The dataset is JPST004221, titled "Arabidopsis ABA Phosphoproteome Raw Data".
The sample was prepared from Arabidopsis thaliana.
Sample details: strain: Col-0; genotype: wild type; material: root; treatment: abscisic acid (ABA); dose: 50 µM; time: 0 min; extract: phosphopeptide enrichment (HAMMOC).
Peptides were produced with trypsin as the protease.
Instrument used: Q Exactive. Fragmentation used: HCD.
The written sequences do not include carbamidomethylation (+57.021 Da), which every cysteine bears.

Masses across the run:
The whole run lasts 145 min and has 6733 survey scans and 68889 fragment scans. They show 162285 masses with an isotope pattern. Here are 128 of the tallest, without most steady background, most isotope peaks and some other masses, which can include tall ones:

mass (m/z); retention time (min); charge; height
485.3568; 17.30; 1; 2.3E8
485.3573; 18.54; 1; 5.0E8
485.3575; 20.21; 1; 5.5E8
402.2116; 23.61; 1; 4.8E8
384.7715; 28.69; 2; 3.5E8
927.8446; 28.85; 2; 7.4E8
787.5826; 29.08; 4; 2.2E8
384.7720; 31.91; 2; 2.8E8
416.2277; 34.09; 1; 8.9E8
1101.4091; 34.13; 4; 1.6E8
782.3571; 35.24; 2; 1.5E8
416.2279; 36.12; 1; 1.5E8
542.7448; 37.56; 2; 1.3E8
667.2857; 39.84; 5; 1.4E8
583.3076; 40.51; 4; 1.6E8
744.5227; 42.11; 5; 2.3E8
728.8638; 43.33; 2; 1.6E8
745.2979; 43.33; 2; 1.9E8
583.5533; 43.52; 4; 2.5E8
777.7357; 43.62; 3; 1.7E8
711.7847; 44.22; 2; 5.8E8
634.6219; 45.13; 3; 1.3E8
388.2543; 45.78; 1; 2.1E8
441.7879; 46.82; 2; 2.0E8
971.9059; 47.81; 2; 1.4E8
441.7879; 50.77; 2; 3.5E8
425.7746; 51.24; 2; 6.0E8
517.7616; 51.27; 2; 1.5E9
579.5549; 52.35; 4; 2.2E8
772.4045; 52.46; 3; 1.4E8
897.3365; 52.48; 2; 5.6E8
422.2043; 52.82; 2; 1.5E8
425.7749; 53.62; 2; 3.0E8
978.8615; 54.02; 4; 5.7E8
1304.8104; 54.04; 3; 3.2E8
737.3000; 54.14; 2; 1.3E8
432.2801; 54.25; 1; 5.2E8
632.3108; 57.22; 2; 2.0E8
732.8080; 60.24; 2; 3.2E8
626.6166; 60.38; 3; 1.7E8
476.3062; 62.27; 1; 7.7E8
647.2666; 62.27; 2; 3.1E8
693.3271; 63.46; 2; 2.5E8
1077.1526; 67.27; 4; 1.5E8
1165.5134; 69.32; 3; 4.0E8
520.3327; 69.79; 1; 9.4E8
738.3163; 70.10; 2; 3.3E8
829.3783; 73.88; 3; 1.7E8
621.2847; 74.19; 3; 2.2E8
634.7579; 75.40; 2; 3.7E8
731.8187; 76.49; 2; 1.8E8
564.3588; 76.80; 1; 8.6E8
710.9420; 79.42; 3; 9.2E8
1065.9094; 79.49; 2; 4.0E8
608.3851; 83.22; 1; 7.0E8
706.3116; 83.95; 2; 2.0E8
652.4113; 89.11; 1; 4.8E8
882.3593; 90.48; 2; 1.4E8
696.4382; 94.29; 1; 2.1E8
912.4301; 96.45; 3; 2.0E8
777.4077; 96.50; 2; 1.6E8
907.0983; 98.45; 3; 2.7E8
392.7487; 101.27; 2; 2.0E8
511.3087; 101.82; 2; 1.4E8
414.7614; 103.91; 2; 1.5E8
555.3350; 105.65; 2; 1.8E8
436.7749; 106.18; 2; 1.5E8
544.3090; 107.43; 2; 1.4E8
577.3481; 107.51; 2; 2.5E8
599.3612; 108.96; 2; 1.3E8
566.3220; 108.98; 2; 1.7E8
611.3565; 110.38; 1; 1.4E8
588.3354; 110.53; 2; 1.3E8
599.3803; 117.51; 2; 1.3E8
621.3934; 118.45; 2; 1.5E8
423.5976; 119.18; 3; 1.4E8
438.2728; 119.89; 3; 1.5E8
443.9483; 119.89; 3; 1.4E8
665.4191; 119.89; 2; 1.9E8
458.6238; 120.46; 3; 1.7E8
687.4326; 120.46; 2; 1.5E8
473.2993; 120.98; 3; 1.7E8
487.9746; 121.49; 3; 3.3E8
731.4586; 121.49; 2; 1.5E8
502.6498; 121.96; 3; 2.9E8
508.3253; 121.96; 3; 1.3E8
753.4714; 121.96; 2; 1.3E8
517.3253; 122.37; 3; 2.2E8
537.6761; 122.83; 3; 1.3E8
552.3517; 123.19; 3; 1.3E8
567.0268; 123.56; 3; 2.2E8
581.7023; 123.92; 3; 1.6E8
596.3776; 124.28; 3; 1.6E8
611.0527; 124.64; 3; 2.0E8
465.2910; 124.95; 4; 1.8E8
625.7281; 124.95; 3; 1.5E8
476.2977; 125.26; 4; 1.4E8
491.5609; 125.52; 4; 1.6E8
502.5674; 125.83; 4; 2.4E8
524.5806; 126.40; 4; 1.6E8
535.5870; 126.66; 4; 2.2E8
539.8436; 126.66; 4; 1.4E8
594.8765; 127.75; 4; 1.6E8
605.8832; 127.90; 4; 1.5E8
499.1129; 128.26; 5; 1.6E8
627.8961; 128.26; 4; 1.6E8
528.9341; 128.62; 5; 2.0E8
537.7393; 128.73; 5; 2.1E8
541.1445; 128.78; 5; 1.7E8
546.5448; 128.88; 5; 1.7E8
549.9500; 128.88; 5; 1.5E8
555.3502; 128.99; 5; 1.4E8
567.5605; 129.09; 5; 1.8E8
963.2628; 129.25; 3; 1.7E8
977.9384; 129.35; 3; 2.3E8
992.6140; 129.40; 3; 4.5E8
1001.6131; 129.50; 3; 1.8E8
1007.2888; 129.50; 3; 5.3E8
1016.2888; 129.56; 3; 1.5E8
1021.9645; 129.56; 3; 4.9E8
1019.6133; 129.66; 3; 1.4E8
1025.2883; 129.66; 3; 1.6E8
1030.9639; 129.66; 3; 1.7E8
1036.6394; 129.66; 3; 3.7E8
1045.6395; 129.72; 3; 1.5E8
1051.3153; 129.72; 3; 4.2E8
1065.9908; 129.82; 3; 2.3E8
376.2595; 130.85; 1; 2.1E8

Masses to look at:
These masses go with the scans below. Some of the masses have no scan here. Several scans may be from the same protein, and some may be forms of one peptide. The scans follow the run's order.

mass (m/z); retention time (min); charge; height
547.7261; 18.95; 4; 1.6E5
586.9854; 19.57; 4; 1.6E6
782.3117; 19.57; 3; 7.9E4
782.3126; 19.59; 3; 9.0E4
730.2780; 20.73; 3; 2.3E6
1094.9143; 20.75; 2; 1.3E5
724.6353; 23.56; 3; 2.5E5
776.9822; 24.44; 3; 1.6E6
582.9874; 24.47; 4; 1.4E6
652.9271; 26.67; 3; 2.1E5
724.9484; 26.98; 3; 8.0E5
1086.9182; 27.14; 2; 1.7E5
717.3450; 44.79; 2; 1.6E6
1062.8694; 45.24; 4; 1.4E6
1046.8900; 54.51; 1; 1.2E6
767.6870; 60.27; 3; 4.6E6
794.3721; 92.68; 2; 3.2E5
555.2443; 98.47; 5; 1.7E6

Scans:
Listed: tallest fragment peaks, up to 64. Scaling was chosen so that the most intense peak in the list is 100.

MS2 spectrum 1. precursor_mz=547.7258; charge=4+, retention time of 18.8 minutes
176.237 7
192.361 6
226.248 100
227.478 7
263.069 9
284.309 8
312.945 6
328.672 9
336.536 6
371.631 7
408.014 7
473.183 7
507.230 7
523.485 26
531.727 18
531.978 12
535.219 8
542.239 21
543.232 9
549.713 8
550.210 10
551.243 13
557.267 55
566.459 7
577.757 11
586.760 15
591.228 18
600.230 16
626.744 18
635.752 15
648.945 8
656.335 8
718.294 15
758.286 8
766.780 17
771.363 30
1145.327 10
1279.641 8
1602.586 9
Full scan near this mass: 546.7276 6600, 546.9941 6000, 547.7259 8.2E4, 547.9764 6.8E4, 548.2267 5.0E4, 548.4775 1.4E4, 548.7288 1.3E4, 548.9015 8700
Explained peaks: 557.267 (y5); 771.363 (y7); 531.727 (p-CH4SO^4+); 591.228 (b10-H2O^2+); 626.744 (b11-H2O^2+); 766.780 (b13^2+); 600.230 (b10^2+); 586.760 (b11-H3PO4^2+); 635.752 (b11^2+); 551.243 (b10-H3PO4^2+); 531.978 (p-CH4SO^4+ M+1); 550.210 (b9^2+ M+1); 543.232 (p-H2O^4+); 328.672 (y6^2+); 263.069 (int M(ox)D); 656.335 (y6); 549.713 (b9^2+); 473.183 (b12^3+)
Top candidate: SKREES(ph)DGETAM(ox)DVSEGHK (tentative, 55%) or S(ph)KREESDGETAM(ox)DVSEGHK (doubtful, 30%)

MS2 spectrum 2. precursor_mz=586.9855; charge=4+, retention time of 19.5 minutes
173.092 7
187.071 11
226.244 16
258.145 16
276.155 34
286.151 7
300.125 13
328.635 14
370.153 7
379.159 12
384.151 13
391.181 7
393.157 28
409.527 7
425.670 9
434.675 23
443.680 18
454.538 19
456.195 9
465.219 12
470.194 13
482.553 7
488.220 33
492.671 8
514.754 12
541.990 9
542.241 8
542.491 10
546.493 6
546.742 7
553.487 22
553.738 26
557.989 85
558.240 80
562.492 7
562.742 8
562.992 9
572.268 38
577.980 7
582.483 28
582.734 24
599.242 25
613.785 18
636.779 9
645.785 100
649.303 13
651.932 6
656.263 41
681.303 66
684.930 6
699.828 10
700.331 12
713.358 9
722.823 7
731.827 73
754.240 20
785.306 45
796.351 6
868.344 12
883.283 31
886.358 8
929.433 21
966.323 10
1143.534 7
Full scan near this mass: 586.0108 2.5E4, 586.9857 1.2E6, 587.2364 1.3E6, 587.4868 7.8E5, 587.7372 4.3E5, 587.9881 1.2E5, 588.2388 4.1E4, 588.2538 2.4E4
Explained peaks: 645.785 (y11^2+); 731.827 (y13^2+); 681.303 (y12^2+); 785.306 (b7-H3PO4); 656.263 (b6-H3PO4); 572.268 (y10^2+); 276.155 (y2); 488.220 (y13^3+); 883.283 (b7); 582.483 (p-H2O^4+); 393.157 (b7-H3PO4^2+); 599.242 (b5-H3PO4); 582.734 (p-NH3^4+); 929.433 (y8); 754.240 (b6); 454.538 (y12^3+); 613.785 (y11-CH4SO^2+); 443.680 (b8-H3PO4^2+); 258.145 (y2-H2O); 328.635 (b6-H3PO4^2+); 649.303 (y12-CH4SO^2+); 300.125 (b5-H3PO4^2+); 465.219 (y8^2+); 514.754 (y9^2+); 700.331 (y13-CH4SO^2+ M+1); 187.071 (int GE); 699.828 (y13-CH4SO^2+); 966.323 (b8-H2O); 562.992 (p-H3PO4^4+ M+2); 713.358 (y6); 636.779 (y11-H2O^2+); 492.671 (b8^2+); 886.358 (b8-H3PO4); 562.742 (p-H3PO4^4+ M+1); 562.492 (p-H3PO4^4+); 173.092 (int TA); 286.151 (b2); 722.823 (y13-H2O^2+); 1143.534 (y10); 391.181 (y3); 796.351 (y14^2+)
Top candidate: REES(ph)DGETAM(ox)DVSEGHKDEK (confident, 99%)

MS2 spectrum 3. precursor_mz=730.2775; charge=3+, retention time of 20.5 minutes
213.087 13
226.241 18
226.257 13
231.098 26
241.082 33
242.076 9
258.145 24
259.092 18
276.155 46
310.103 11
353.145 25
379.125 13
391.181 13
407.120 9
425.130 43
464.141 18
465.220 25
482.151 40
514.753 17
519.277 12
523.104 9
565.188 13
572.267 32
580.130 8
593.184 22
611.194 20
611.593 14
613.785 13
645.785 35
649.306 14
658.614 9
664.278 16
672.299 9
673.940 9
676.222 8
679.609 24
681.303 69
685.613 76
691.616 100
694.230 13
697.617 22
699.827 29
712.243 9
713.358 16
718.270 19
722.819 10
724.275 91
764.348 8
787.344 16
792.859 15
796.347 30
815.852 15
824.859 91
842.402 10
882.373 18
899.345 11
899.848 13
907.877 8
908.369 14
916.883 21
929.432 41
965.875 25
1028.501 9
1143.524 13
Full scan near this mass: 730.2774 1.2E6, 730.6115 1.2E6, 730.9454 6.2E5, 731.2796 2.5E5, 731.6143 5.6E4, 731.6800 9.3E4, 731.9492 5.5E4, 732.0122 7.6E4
Compared with scan 2, the neutral mass is about 156.10 Da lighter. The peaks in common include scan 2's y8, y8^2+, y9^2+, y10, y10^2+, y11^2+, y12^2+ and y14^2+.
Explained peaks: 724.275 (p-H2O^3+); 824.859 (y15^2+); 681.303 (y12^2+); 276.155 (y2); 929.432 (y8); 645.785 (y11^2+); 241.082 (b2-H2O); 572.267 (y10^2+); 796.347 (y14^2+); 231.098 (a2); 965.875 (y17^2+); 465.220 (y8^2+); 258.145 (y2-H2O); 697.617 (p-H3PO4^3+); 916.883 (y17-H3PO4^2+); 259.092 (b2); 882.373 (y16^2+); 514.753 (y9^2+); 787.344 (y14-H2O^2+); 713.358 (y6); 792.859 (y15-CH4SO^2+); 815.852 (y15-H2O^2+); 649.306 (y12-CH4SO^2+); 1143.524 (y10); 391.181 (y3); 613.785 (y11-CH4SO^2+); 519.277 (y4); 722.819 (y13-H2O^2+); 842.402 (y7); 672.299 (y12-H2O^2+); 1028.501 (y9); 523.104 (b4-H2O); 764.348 (y14-CH4SO^2+); 580.130 (b5-H2O)
Top candidate: EES(ph)DGETAM(ox)DVSEGHKDEK (confident, 99%)

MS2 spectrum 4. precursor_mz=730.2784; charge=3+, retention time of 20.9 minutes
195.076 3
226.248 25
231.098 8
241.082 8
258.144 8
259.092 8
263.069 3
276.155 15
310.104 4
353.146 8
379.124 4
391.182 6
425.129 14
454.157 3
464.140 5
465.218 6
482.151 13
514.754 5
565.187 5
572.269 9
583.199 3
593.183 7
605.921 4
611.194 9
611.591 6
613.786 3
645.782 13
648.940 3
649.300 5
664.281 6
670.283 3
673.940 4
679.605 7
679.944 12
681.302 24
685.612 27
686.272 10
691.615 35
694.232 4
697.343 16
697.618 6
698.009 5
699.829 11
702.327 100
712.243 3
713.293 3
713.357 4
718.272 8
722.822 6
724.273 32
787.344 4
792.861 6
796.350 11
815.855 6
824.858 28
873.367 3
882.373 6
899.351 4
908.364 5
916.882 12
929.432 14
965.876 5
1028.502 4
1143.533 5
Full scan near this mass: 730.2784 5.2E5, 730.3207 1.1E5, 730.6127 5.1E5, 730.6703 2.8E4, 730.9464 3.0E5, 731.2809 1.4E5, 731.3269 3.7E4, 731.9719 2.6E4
The same precursor as scan 3 and at about the same time. A modification may sit on another residue here, which would move the fragments between the two sites. Shared peaks include that scan's y8^2+, y9, y9^2+, y10, y10^2+, y11^2+, y12^2+ and y17^2+.
Explained peaks: 724.273 (p-H2O^3+); 681.302 (y12^2+); 276.155 (y2); 929.432 (y8); 645.782 (y11^2+); 916.882 (y17-H3PO4^2+); 572.269 (y10^2+); 231.098 (a2); 241.082 (b2-H2O); 258.144 (y2-H2O); 259.092 (b2); 815.855 (y15-H3PO4^2+); 465.218 (y8^2+); 722.822 (y13-H3PO4^2+); 391.182 (y3); 697.618 (p-H3PO4^3+); 1143.533 (y10); 965.876 (y17^2+); 649.300 (y12-CH4SO^2+); 514.754 (y9^2+); 713.357 (y6); 787.344 (y14-H3PO4^2+); 1028.502 (y9); 613.786 (y11-CH4SO^2+); 873.367 (y16-H3PO4^2+)
Top candidate: EESDGET(ph)AM(ox)DVSEGHKDEK (leaning, 75%) or EES(ph)DGETAM(ox)DVSEGHKDEK (doubtful, 25%)

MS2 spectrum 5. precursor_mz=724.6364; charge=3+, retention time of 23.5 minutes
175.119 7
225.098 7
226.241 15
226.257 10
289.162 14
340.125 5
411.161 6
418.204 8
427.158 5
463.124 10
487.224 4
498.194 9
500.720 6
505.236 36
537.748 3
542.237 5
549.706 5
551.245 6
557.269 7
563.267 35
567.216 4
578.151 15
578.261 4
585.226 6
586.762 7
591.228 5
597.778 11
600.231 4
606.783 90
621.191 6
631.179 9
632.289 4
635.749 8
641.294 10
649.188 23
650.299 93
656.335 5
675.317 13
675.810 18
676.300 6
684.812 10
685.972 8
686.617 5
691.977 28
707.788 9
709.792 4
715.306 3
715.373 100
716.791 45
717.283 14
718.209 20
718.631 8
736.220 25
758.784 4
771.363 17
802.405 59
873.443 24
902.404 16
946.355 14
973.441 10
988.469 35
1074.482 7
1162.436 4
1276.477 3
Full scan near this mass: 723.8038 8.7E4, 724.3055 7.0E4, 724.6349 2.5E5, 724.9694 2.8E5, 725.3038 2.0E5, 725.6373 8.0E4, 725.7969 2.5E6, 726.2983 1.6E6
Explained peaks: 691.977 (p-H3PO4^3+); 771.363 (y7); 902.404 (y8); 973.441 (y9); 718.631 (p-H2O^3+); 635.749 (b11^2+); 557.269 (y5); 1074.482 (y10); 586.762 (b11-H3PO4^2+); 500.720 (b9-H3PO4^2+); 551.245 (b10-H3PO4^2+); 656.335 (y6); 591.228 (b10-H2O^2+); 549.706 (b9^2+); 487.224 (y9^2+); 709.792 (b13-H3PO4^2+); 600.231 (b10^2+); 758.784 (b13^2+); 537.748 (y10^2+)
Top candidate: S(ph)KREESDGETAMDVSEGHK (tentative, 60%) or SKREES(ph)DGETAMDVSEGHK (doubtful, 30%)

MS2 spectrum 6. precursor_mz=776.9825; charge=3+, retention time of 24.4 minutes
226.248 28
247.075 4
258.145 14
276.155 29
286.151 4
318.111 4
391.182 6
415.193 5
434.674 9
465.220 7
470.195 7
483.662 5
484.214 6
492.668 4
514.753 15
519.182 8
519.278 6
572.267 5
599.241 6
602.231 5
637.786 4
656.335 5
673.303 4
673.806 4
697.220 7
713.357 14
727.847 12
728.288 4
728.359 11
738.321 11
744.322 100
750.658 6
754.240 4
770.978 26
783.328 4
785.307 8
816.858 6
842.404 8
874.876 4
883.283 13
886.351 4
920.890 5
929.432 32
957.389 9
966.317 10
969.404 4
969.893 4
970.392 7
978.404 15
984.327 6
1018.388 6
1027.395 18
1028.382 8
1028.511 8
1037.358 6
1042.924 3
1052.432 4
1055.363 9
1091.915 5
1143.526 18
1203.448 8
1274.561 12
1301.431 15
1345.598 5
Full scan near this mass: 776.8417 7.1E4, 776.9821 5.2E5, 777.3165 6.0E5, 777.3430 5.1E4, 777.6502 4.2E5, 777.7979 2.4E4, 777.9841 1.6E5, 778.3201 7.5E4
Compared with scan 2, the neutral mass is about 15.99 Da lighter. Shared peaks include scan 2's y2, y3, y6, y8, y8^2+, y9^2+, y10 and y10^2+. Shifted by that mass, divided by the ion's charge: that scan's y11^2+ to 637.786, y12^2+ to 673.303.
Explained peaks: 744.322 (p-H3PO4^3+); 929.432 (y8); 276.155 (y2); 770.978 (p-H2O^3+); 1027.395 (b18^2+); 1143.526 (y10); 978.404 (b18-H3PO4^2+); 1301.431 (b11); 514.753 (y9^2+); 713.357 (y6); 258.145 (y2-H2O); 883.283 (b7); 1274.561 (y11); 966.317 (b8-H2O); 1055.363 (b9); 957.389 (b9-H3PO4); 519.182 (b9-H2O^2+); 1203.448 (b11-H3PO4); 842.404 (y7); 785.307 (b7-H3PO4); 465.220 (y8^2+); 697.220 (b5); 484.214 (b4-H3PO4); 599.241 (b5-H3PO4); 391.182 (y3); 1037.358 (b9-H2O); 519.278 (y4); 816.858 (y15^2+); 984.327 (b8); 1018.388 (b18-H2O^2+); 572.267 (y10^2+); 483.662 (b8-H2O^2+); 656.335 (y5); 1091.915 (b19^2+); 920.890 (b17-H3PO4^2+); 1345.598 (y12); 415.193 (b3); 602.231 (b11-H3PO4^2+); 886.351 (b8-H3PO4); 637.786 (y11^2+); 754.240 (b6); 247.075 (int MD); 673.806 (y12^2+ M+1); 318.111 (int AMD); 492.668 (b8^2+); 286.151 (b2); 673.303 (y12^2+); 1042.924 (b19-H3PO4^2+)
Top candidate: REES(ph)DGETAMDVSEGHKDEK (confident, 99%)

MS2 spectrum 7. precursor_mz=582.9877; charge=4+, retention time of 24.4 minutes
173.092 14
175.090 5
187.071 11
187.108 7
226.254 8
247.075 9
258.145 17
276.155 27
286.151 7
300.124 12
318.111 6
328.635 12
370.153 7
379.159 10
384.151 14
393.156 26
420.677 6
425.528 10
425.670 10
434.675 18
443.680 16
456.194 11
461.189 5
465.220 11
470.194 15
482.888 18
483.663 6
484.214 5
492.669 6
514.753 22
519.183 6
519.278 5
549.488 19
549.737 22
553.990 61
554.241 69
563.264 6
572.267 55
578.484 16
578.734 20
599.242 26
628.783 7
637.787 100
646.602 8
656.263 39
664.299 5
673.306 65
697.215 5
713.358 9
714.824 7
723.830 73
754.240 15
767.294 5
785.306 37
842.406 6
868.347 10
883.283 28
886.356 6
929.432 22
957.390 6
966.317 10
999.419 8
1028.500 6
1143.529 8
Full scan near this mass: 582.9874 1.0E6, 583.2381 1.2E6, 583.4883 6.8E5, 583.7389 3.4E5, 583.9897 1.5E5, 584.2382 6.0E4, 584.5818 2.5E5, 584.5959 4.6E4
Same neutral mass as scan 6, at another charge and at about the same time. The peaks in common include scan 6's y7, y8, y8^2+, y9^2+, y10, y10^2+, y11^2+ and y12^2+.
Explained peaks: 637.787 (y11^2+); 723.830 (y13^2+); 673.306 (y12^2+); 572.267 (y10^2+); 656.263 (b6-H3PO4); 785.306 (b7-H3PO4); 883.283 (b7); 276.155 (y2); 599.242 (b5-H3PO4); 393.156 (b7-H3PO4^2+); 514.753 (y9^2+); 929.432 (y8); 578.734 (p-NH3^4+); 482.888 (y13^3+); 258.145 (y2-H2O); 578.484 (p-H2O^4+); 443.680 (b8-H3PO4^2+); 754.240 (b6); 173.092 (int TA); 300.124 (b5-H3PO4^2+); 328.635 (b6-H3PO4^2+); 465.220 (y8^2+); 187.071 (int GE); 966.317 (b8-H2O); 425.528 (y11^3+); 713.358 (y6); 247.075 (int MD); 1143.529 (y10); 286.151 (b2); 628.783 (y11-H2O^2+); 714.824 (y13-H2O^2+); 187.108 (int VS); 492.669 (b8^2+); 483.663 (b8-H2O^2+); 957.390 (b9-H3PO4); 318.111 (int AMD); 563.264 (y10-H2O^2+); 519.183 (b9-H2O^2+); 1028.500 (y9); 842.406 (y7); 886.356 (b8-H3PO4); 519.278 (y4); 697.215 (b5); 664.299 (y12-H2O^2+); 484.214 (b4-H3PO4)
Top candidate: REES(ph)DGETAMDVSEGHKDEK (confident, 99%)

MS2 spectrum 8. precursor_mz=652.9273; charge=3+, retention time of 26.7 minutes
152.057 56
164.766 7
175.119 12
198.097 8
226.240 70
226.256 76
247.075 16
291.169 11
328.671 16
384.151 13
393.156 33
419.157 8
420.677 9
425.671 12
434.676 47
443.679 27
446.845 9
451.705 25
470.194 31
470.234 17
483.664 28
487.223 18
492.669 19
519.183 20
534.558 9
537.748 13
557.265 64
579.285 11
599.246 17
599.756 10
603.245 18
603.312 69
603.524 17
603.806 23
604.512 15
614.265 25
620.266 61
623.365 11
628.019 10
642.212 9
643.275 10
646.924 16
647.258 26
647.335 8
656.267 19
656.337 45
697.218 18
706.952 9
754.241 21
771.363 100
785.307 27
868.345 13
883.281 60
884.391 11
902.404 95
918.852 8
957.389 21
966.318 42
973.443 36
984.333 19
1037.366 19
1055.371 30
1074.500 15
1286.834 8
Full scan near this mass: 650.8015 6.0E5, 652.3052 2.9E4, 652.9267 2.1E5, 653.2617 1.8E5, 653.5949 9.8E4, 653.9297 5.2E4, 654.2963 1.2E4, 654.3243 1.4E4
Against scan 7, this peptide measures about 372.16 Da lighter. The peaks in common include that scan's b5, b6, b7 and b8^2+. Shifted by that mass, divided by the ion's charge: that scan's y7 to 470.234 (y4 here), y8 to 557.265 (y5 here), y9 to 656.337 (y6 here), y9^2+ to 328.671 (y6^2+ here), y10 to 771.363 (y7 here).
Explained peaks: 771.363 (y7); 902.404 (y8); 557.265 (y5); 620.266 (p-H3PO4^3+); 883.281 (b7); 656.337 (y6); 966.318 (b8-H2O); 973.443 (y9); 393.156 (b7-H3PO4^2+); 1055.371 (b9); 483.664 (b8-H2O^2+); 443.679 (b8-H3PO4^2+); 785.307 (b7-H3PO4); 647.258 (p-NH3^3+); 451.705 (y8^2+); 957.389 (b9-H3PO4); 754.241 (b6); 519.183 (b9-H2O^2+); 1037.366 (b9-H2O); 492.669 (b8^2+); 656.267 (b6-H3PO4); 984.333 (b8); 487.223 (y9^2+); 697.218 (b5); 599.246 (b5-H3PO4); 470.234 (y4); 328.671 (y6^2+); 247.075 (int MD); 646.924 (p-H2O^3+); 1074.500 (y10); 537.748 (y10^2+); 884.391 (y8-H2O); 642.212 (b11-H2O^2+); 419.157 (int TAMD)
Top candidate: REES(ph)DGETAMDVSEGHK (confident, 99%)

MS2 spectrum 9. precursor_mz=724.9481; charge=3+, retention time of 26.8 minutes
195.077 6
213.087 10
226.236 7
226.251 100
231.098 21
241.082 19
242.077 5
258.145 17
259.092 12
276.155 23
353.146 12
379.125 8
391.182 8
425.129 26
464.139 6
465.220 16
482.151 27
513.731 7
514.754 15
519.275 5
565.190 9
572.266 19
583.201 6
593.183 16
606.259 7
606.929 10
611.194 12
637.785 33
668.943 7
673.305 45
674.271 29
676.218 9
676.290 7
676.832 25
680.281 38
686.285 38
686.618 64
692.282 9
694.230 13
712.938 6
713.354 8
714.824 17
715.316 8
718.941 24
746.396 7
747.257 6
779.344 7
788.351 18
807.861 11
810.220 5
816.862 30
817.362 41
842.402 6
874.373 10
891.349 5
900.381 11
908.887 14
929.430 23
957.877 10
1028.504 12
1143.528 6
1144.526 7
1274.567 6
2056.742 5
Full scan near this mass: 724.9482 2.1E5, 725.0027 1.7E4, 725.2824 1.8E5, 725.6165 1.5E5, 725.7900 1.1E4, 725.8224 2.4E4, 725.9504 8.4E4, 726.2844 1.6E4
Relative to scan 3, this peptide measures about 15.99 Da lighter. Recurring here: that scan's y6, y7, y8, y8^2+, y9, y9^2+, y10 and y10^2+. Moved by the same mass, divided by the ion's charge: that scan's y11^2+ to 637.785, y12^2+ to 673.305, y14^2+ to 788.351, y15^2+ to 816.862, y16^2+ to 874.373.
Explained peaks: 673.305 (y12^2+); 817.362 (y15^2+ M+1); 637.785 (y11^2+); 816.862 (y15^2+); 718.941 (p-H2O^3+); 276.155 (y2); 929.430 (y8); 231.098 (a2); 572.266 (y10^2+); 241.082 (b2-H2O); 788.351 (y14^2+); 714.824 (y13-H2O^2+); 258.145 (y2-H2O); 465.220 (y8^2+); 514.754 (y9^2+); 908.887 (y17-H3PO4^2+); 1028.504 (y9); 259.092 (b2); 807.861 (y15-H2O^2+); 957.877 (y17^2+); 874.373 (y16^2+); 692.282 (p-H3PO4^3+); 391.182 (y3); 715.316 (y13-NH3^2+); 713.354 (y6); 779.344 (y14-H2O^2+); 1144.526 (y10 M+1); 1274.567 (y11); 1143.528 (y10); 842.402 (y7); 810.220 (b7-H2O); 519.275 (y4)
Top candidate: EES(ph)DGETAMDVSEGHKDEK (fairly confident, 95%)

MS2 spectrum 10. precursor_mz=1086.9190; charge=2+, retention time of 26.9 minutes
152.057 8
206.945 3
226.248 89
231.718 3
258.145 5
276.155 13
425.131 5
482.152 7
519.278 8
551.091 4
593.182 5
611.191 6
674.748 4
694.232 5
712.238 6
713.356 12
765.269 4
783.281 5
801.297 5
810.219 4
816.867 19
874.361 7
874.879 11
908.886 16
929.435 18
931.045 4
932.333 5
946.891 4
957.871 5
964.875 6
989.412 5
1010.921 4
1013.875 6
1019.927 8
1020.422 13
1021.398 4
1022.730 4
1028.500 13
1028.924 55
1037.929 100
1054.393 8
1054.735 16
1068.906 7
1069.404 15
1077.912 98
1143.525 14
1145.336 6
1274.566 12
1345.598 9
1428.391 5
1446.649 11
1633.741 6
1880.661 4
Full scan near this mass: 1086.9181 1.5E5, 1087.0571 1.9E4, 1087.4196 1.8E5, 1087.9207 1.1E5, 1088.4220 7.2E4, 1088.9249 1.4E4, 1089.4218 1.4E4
The same neutral mass as scan 9, at another charge and at about the same time. Shared peaks include scan 9's y6, y8, y9, y10, y11, y15^2+, y16^2+ and y17^2+.
Explained peaks: 1037.929 (p-H3PO4^2+); 1077.912 (p-H2O^2+); 816.867 (y15^2+); 929.435 (y8); 908.886 (y17-H3PO4^2+); 1143.525 (y10); 1028.500 (y9); 276.155 (y2); 713.356 (y6); 1274.566 (y11); 1446.649 (y13); 1345.598 (y12); 519.278 (y4); 874.361 (y16^2+); 964.875 (b18-H3PO4^2+); 1145.336 (b10); 1013.875 (b18^2+); 957.871 (y17^2+); 258.145 (y2-H2O); 801.297 (b8-H3PO4); 932.333 (b9-H3PO4); 810.219 (b7-H2O); 1880.661 (b17-NH3)
Top candidate: EES(ph)DGETAMDVSEGHKDEK (confident, 99%)

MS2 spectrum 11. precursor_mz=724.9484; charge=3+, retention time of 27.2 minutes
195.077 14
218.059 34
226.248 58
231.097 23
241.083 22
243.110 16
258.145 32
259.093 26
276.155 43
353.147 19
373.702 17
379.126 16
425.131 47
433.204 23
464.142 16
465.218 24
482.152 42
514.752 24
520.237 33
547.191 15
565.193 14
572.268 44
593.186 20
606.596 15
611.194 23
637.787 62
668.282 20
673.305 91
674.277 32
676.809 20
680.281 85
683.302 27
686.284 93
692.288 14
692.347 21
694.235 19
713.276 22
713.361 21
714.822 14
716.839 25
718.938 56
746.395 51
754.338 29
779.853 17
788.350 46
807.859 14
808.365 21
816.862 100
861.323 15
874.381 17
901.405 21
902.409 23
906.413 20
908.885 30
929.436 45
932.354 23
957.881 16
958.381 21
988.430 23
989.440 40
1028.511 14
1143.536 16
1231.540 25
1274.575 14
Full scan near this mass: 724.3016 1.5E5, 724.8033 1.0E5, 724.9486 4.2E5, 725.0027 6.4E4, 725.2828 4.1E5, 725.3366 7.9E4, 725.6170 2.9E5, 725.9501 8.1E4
Same neutral mass as scan 10, in a different charge state and at about the same time. The peaks in common include that scan's y6, y8, y9, y10, y11, y15^2+, y16^2+ and y17^2+.
Explained peaks: 816.862 (y15^2+); 673.305 (y12^2+); 637.787 (y11^2+); 718.938 (p-H2O^3+); 788.350 (y14^2+); 929.436 (y8); 572.268 (y10^2+); 276.155 (y2); 258.145 (y2-H2O); 908.885 (y17-H3PO4^2+); 259.093 (b2); 514.752 (y9^2+); 465.218 (y8^2+); 231.097 (a2); 241.083 (b2-H2O); 958.381 (y17^2+ M+1); 808.365 (y15-H2O^2+ M+1); 713.361 (y6); 874.381 (y16^2+); 779.853 (y14-NH3^2+); 957.881 (y17^2+); 1143.536 (y10); 692.288 (p-H3PO4^3+); 807.859 (y15-H2O^2+); 1028.511 (y9); 1274.575 (y11); 714.822 (y13-H2O^2+)
Top candidate: EES(ph)DGETAMDVSEGHKDEK (confident, 98%)

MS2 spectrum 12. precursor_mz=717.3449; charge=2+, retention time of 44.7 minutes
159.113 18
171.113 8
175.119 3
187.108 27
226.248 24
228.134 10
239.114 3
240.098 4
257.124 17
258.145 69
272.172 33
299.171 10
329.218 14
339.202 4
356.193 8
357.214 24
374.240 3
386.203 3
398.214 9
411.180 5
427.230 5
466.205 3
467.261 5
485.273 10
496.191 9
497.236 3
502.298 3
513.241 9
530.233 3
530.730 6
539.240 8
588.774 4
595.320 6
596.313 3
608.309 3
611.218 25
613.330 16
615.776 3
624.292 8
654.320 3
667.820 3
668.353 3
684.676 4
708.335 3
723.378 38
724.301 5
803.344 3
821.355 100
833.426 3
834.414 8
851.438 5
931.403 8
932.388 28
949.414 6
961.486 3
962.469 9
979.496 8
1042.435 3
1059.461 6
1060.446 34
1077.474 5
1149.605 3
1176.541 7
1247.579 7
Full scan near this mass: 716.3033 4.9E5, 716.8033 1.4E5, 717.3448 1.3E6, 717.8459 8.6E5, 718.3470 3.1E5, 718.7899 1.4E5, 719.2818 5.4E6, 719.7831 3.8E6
Explained peaks: 821.355 (y7); 258.145 (b3); 723.378 (y7-H3PO4); 1060.446 (y9-NH3); 272.172 (y2); 932.388 (y8-NH3); 187.108 (b2); 611.218 (y5); 357.214 (b4); 159.113 (a2); 257.124 (int QQ); 613.330 (b6); 329.218 (a4); 228.134 (int VQ); 299.171 (int AVQ); 485.273 (b5); 398.214 (y4-H3PO4); 513.241 (y5-H3PO4); 496.191 (y4); 931.403 (y8-H2O); 539.240 (y9^2+); 171.113 (int VA); 624.292 (y11^2+); 356.193 (int VQQ); 979.496 (y9-H3PO4); 1247.579 (y11); 1176.541 (y10); 949.414 (y8); 1059.461 (y9-H2O); 530.730 (y9-NH3^2+); 595.320 (b6-H2O); 1077.474 (y9); 724.301 (y6); 851.438 (y8-H3PO4); 427.230 (int AVQQ); 467.261 (b5-H2O); 411.180 (y7^2+); 339.202 (b4-H2O); 588.774 (y10^2+); 615.776 (y11-NH3^2+); 530.233 (y9-H2O^2+); 668.353 (p-H3PO4^2+); 466.205 (y8-H2O^2+); 708.335 (p-H2O^2+); 1149.605 (y11-H3PO4); 803.344 (y7-H2O); 175.119 (y1)
Top candidate: SVAVQQPIDGS(ph)PR (confident, 99%)

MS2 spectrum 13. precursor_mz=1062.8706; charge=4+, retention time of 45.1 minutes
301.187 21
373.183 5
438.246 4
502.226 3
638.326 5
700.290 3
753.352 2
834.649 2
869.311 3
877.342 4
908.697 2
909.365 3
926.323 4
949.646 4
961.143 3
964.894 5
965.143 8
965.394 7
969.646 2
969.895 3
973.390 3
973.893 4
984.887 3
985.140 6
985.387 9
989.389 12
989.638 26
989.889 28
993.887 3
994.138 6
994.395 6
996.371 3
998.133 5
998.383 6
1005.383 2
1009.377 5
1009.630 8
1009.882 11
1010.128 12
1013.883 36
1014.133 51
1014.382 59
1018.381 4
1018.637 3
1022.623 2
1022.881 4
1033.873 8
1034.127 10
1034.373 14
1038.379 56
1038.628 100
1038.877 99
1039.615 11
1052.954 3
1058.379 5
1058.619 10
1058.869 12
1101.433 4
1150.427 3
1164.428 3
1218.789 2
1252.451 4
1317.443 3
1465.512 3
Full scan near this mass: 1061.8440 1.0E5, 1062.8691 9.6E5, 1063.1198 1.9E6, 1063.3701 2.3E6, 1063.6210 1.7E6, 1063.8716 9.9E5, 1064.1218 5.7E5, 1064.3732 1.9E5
Explained peaks: none
Top candidate: no confident match

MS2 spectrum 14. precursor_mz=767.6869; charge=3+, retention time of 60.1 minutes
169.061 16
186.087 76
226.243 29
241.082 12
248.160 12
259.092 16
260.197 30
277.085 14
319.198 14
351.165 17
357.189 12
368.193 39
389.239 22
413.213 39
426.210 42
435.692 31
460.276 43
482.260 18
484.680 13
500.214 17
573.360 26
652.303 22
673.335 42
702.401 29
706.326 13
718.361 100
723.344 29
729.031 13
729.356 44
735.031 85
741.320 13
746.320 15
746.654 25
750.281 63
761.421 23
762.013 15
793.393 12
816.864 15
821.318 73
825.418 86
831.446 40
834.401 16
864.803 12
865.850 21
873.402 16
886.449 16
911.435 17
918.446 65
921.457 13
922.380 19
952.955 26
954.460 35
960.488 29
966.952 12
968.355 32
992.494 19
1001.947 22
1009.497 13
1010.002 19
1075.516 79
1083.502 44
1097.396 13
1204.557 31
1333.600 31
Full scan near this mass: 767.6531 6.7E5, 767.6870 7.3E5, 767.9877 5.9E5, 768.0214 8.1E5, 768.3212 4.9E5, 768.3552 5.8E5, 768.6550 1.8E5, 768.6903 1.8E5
Explained peaks: 825.418 (y7); 735.031 (p-H3PO4^3+); 186.087 (b2); 918.446 (y17^2+); 1083.502 (y9); 368.193 (b4-H3PO4); 413.213 (y7^2+); 954.460 (y8); 952.955 (y18-H3PO4^2+); 761.421 (y7-CH4SO); 1001.947 (y18^2+); 1010.002 (y19-H3PO4^2+ M+1); 482.260 (y4); 169.061 (b2-NH3); 834.401 (y15^2+); 886.449 (y17-CH4SO^2+); 762.013 (p-NH3^3+); 319.198 (y3); 1009.497 (y19-H3PO4^2+); 248.160 (y2)
Top candidate: ANLS(ph)PAGDKANVEEPM(ox)VYATK (confident, 99%)

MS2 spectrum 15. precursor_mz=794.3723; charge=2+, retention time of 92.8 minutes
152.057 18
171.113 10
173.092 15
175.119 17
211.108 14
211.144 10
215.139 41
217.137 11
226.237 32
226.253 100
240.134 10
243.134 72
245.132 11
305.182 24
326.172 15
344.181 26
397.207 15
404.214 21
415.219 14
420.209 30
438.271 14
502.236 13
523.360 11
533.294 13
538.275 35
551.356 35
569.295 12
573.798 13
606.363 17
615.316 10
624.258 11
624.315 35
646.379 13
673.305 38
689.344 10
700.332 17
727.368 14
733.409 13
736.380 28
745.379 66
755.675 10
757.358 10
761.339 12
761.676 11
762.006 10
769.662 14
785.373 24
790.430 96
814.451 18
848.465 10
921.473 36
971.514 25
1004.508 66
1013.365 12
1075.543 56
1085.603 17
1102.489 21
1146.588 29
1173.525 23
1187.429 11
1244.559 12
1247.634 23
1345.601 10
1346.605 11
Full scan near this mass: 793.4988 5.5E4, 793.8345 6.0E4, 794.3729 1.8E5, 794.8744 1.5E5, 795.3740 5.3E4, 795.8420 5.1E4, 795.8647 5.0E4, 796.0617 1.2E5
Explained peaks: 790.430 (y8); 243.134 (b2); 1004.508 (y10-H3PO4); 745.379 (p-H3PO4^2+); 1075.543 (y11-H3PO4); 215.139 (a2); 673.305 (y13^2+); 921.473 (y9); 538.275 (y11-H3PO4^2+); 624.315 (y13-H3PO4^2+); 420.209 (y4); 1146.588 (y12-H3PO4); 344.181 (b3); 305.182 (y3); 1173.525 (y11); 1247.634 (y13-H3PO4); 1102.489 (y10); 700.332 (b7-H3PO4); 326.172 (b3-H2O); 173.092 (int TA); 397.207 (b4-H2O); 415.219 (b4); 733.409 (y7); 533.294 (y5); 573.798 (y12-H3PO4^2+); 646.379 (y6); 569.295 (b6-H3PO4); 1244.559 (y12); 1346.605 (y13 M+1); 1345.601 (y13); 757.358 (b8-H3PO4)
Top candidate: LETAAT(ph)MGSLLDGTK (confident, 99%)

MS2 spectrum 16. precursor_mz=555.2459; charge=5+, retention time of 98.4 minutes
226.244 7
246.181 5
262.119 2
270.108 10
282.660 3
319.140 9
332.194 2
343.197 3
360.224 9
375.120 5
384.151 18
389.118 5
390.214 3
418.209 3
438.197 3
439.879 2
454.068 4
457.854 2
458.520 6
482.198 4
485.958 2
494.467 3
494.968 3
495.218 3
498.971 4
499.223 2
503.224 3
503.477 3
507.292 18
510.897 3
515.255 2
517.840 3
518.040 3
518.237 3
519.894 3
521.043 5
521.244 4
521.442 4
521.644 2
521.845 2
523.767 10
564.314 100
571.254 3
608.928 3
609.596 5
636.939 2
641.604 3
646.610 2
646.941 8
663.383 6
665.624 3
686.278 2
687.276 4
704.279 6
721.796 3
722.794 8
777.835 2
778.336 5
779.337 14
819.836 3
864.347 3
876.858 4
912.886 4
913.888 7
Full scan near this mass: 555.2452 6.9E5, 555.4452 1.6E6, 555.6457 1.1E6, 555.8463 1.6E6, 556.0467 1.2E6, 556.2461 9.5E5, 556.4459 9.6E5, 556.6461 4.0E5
Explained peaks: 913.888 (b15^2+); 246.181 (y2); 609.596 (b15^3+); 521.244 (b4); 390.214 (b3); 819.836 (b13^2+); 515.255 (y8-H2O^2+); 262.119 (b2)
Top candidate: FNKMHEELDVMPS(ph)STS(ph)YEKLVK (doubtful, 25%) or FNKMHEELDVMPS(ph)S(ph)TSYEKLVK (doubtful, 15%) or FNKMHEELDVMPSS(ph)TS(ph)YEKLVK (doubtful, 10%) or FNKMHEELDVMPS(ph)STSY(ph)EKLVK (doubtful, 10%)

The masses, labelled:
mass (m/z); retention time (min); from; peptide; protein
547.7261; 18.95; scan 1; SKREES(ph)DGETAM(ox)DVSEGHK (site uncertain); PRP40A
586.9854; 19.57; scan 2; REES(ph)DGETAM(ox)DVSEGHKDEK; PRP40A
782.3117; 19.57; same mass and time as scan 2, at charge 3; REES(ph)DGETAM(ox)DVSEGHKDEK; PRP40A
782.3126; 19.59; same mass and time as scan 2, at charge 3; REES(ph)DGETAM(ox)DVSEGHKDEK; PRP40A
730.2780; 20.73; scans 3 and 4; EES(ph)DGETAM(ox)DVSEGHKDEK; PRP40A
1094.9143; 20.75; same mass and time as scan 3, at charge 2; EES(ph)DGETAM(ox)DVSEGHKDEK; PRP40A
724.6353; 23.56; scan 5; S(ph)KREESDGETAMDVSEGHK (site uncertain); PRP40A
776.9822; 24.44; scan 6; REES(ph)DGETAMDVSEGHKDEK; PRP40A
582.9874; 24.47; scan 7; REES(ph)DGETAMDVSEGHKDEK; PRP40A
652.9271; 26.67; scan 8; REES(ph)DGETAMDVSEGHK; PRP40A
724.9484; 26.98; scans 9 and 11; EES(ph)DGETAMDVSEGHKDEK; PRP40A
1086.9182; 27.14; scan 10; EES(ph)DGETAMDVSEGHKDEK; PRP40A
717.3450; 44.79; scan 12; SVAVQQPIDGS(ph)PR; PB1 domain-containing protein (A0A654F9N1)
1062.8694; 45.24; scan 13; unassigned; -
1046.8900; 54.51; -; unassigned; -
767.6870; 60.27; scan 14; ANLS(ph)PAGDKANVEEPM(ox)VYATK; PRP40A
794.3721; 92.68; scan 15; LETAAT(ph)MGSLLDGTK; PB1 domain-containing protein (A0A654F9N1)
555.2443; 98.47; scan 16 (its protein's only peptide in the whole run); FNKMHEELDVMPS(ph)STS(ph)YEKLVK (only a guess); At4g04790, if the peptide is right (rests on one peptide)

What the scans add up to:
- Scans 1, 2, 3, 4, 5, 6, 7, 8, 9, 10, 11 and 14: 5 peptides of Pre-mRNA-processing protein 40A (PRP40A, B6EUA9). These scans cover residues 384-404 and 853-874 of its 958 residues.
- Scans 12 and 15: 2 peptides of PB1 domain-containing protein (At3g18230, A0A654F9N1). These scans cover residues 31-43 and 172-186 of its 666 residues.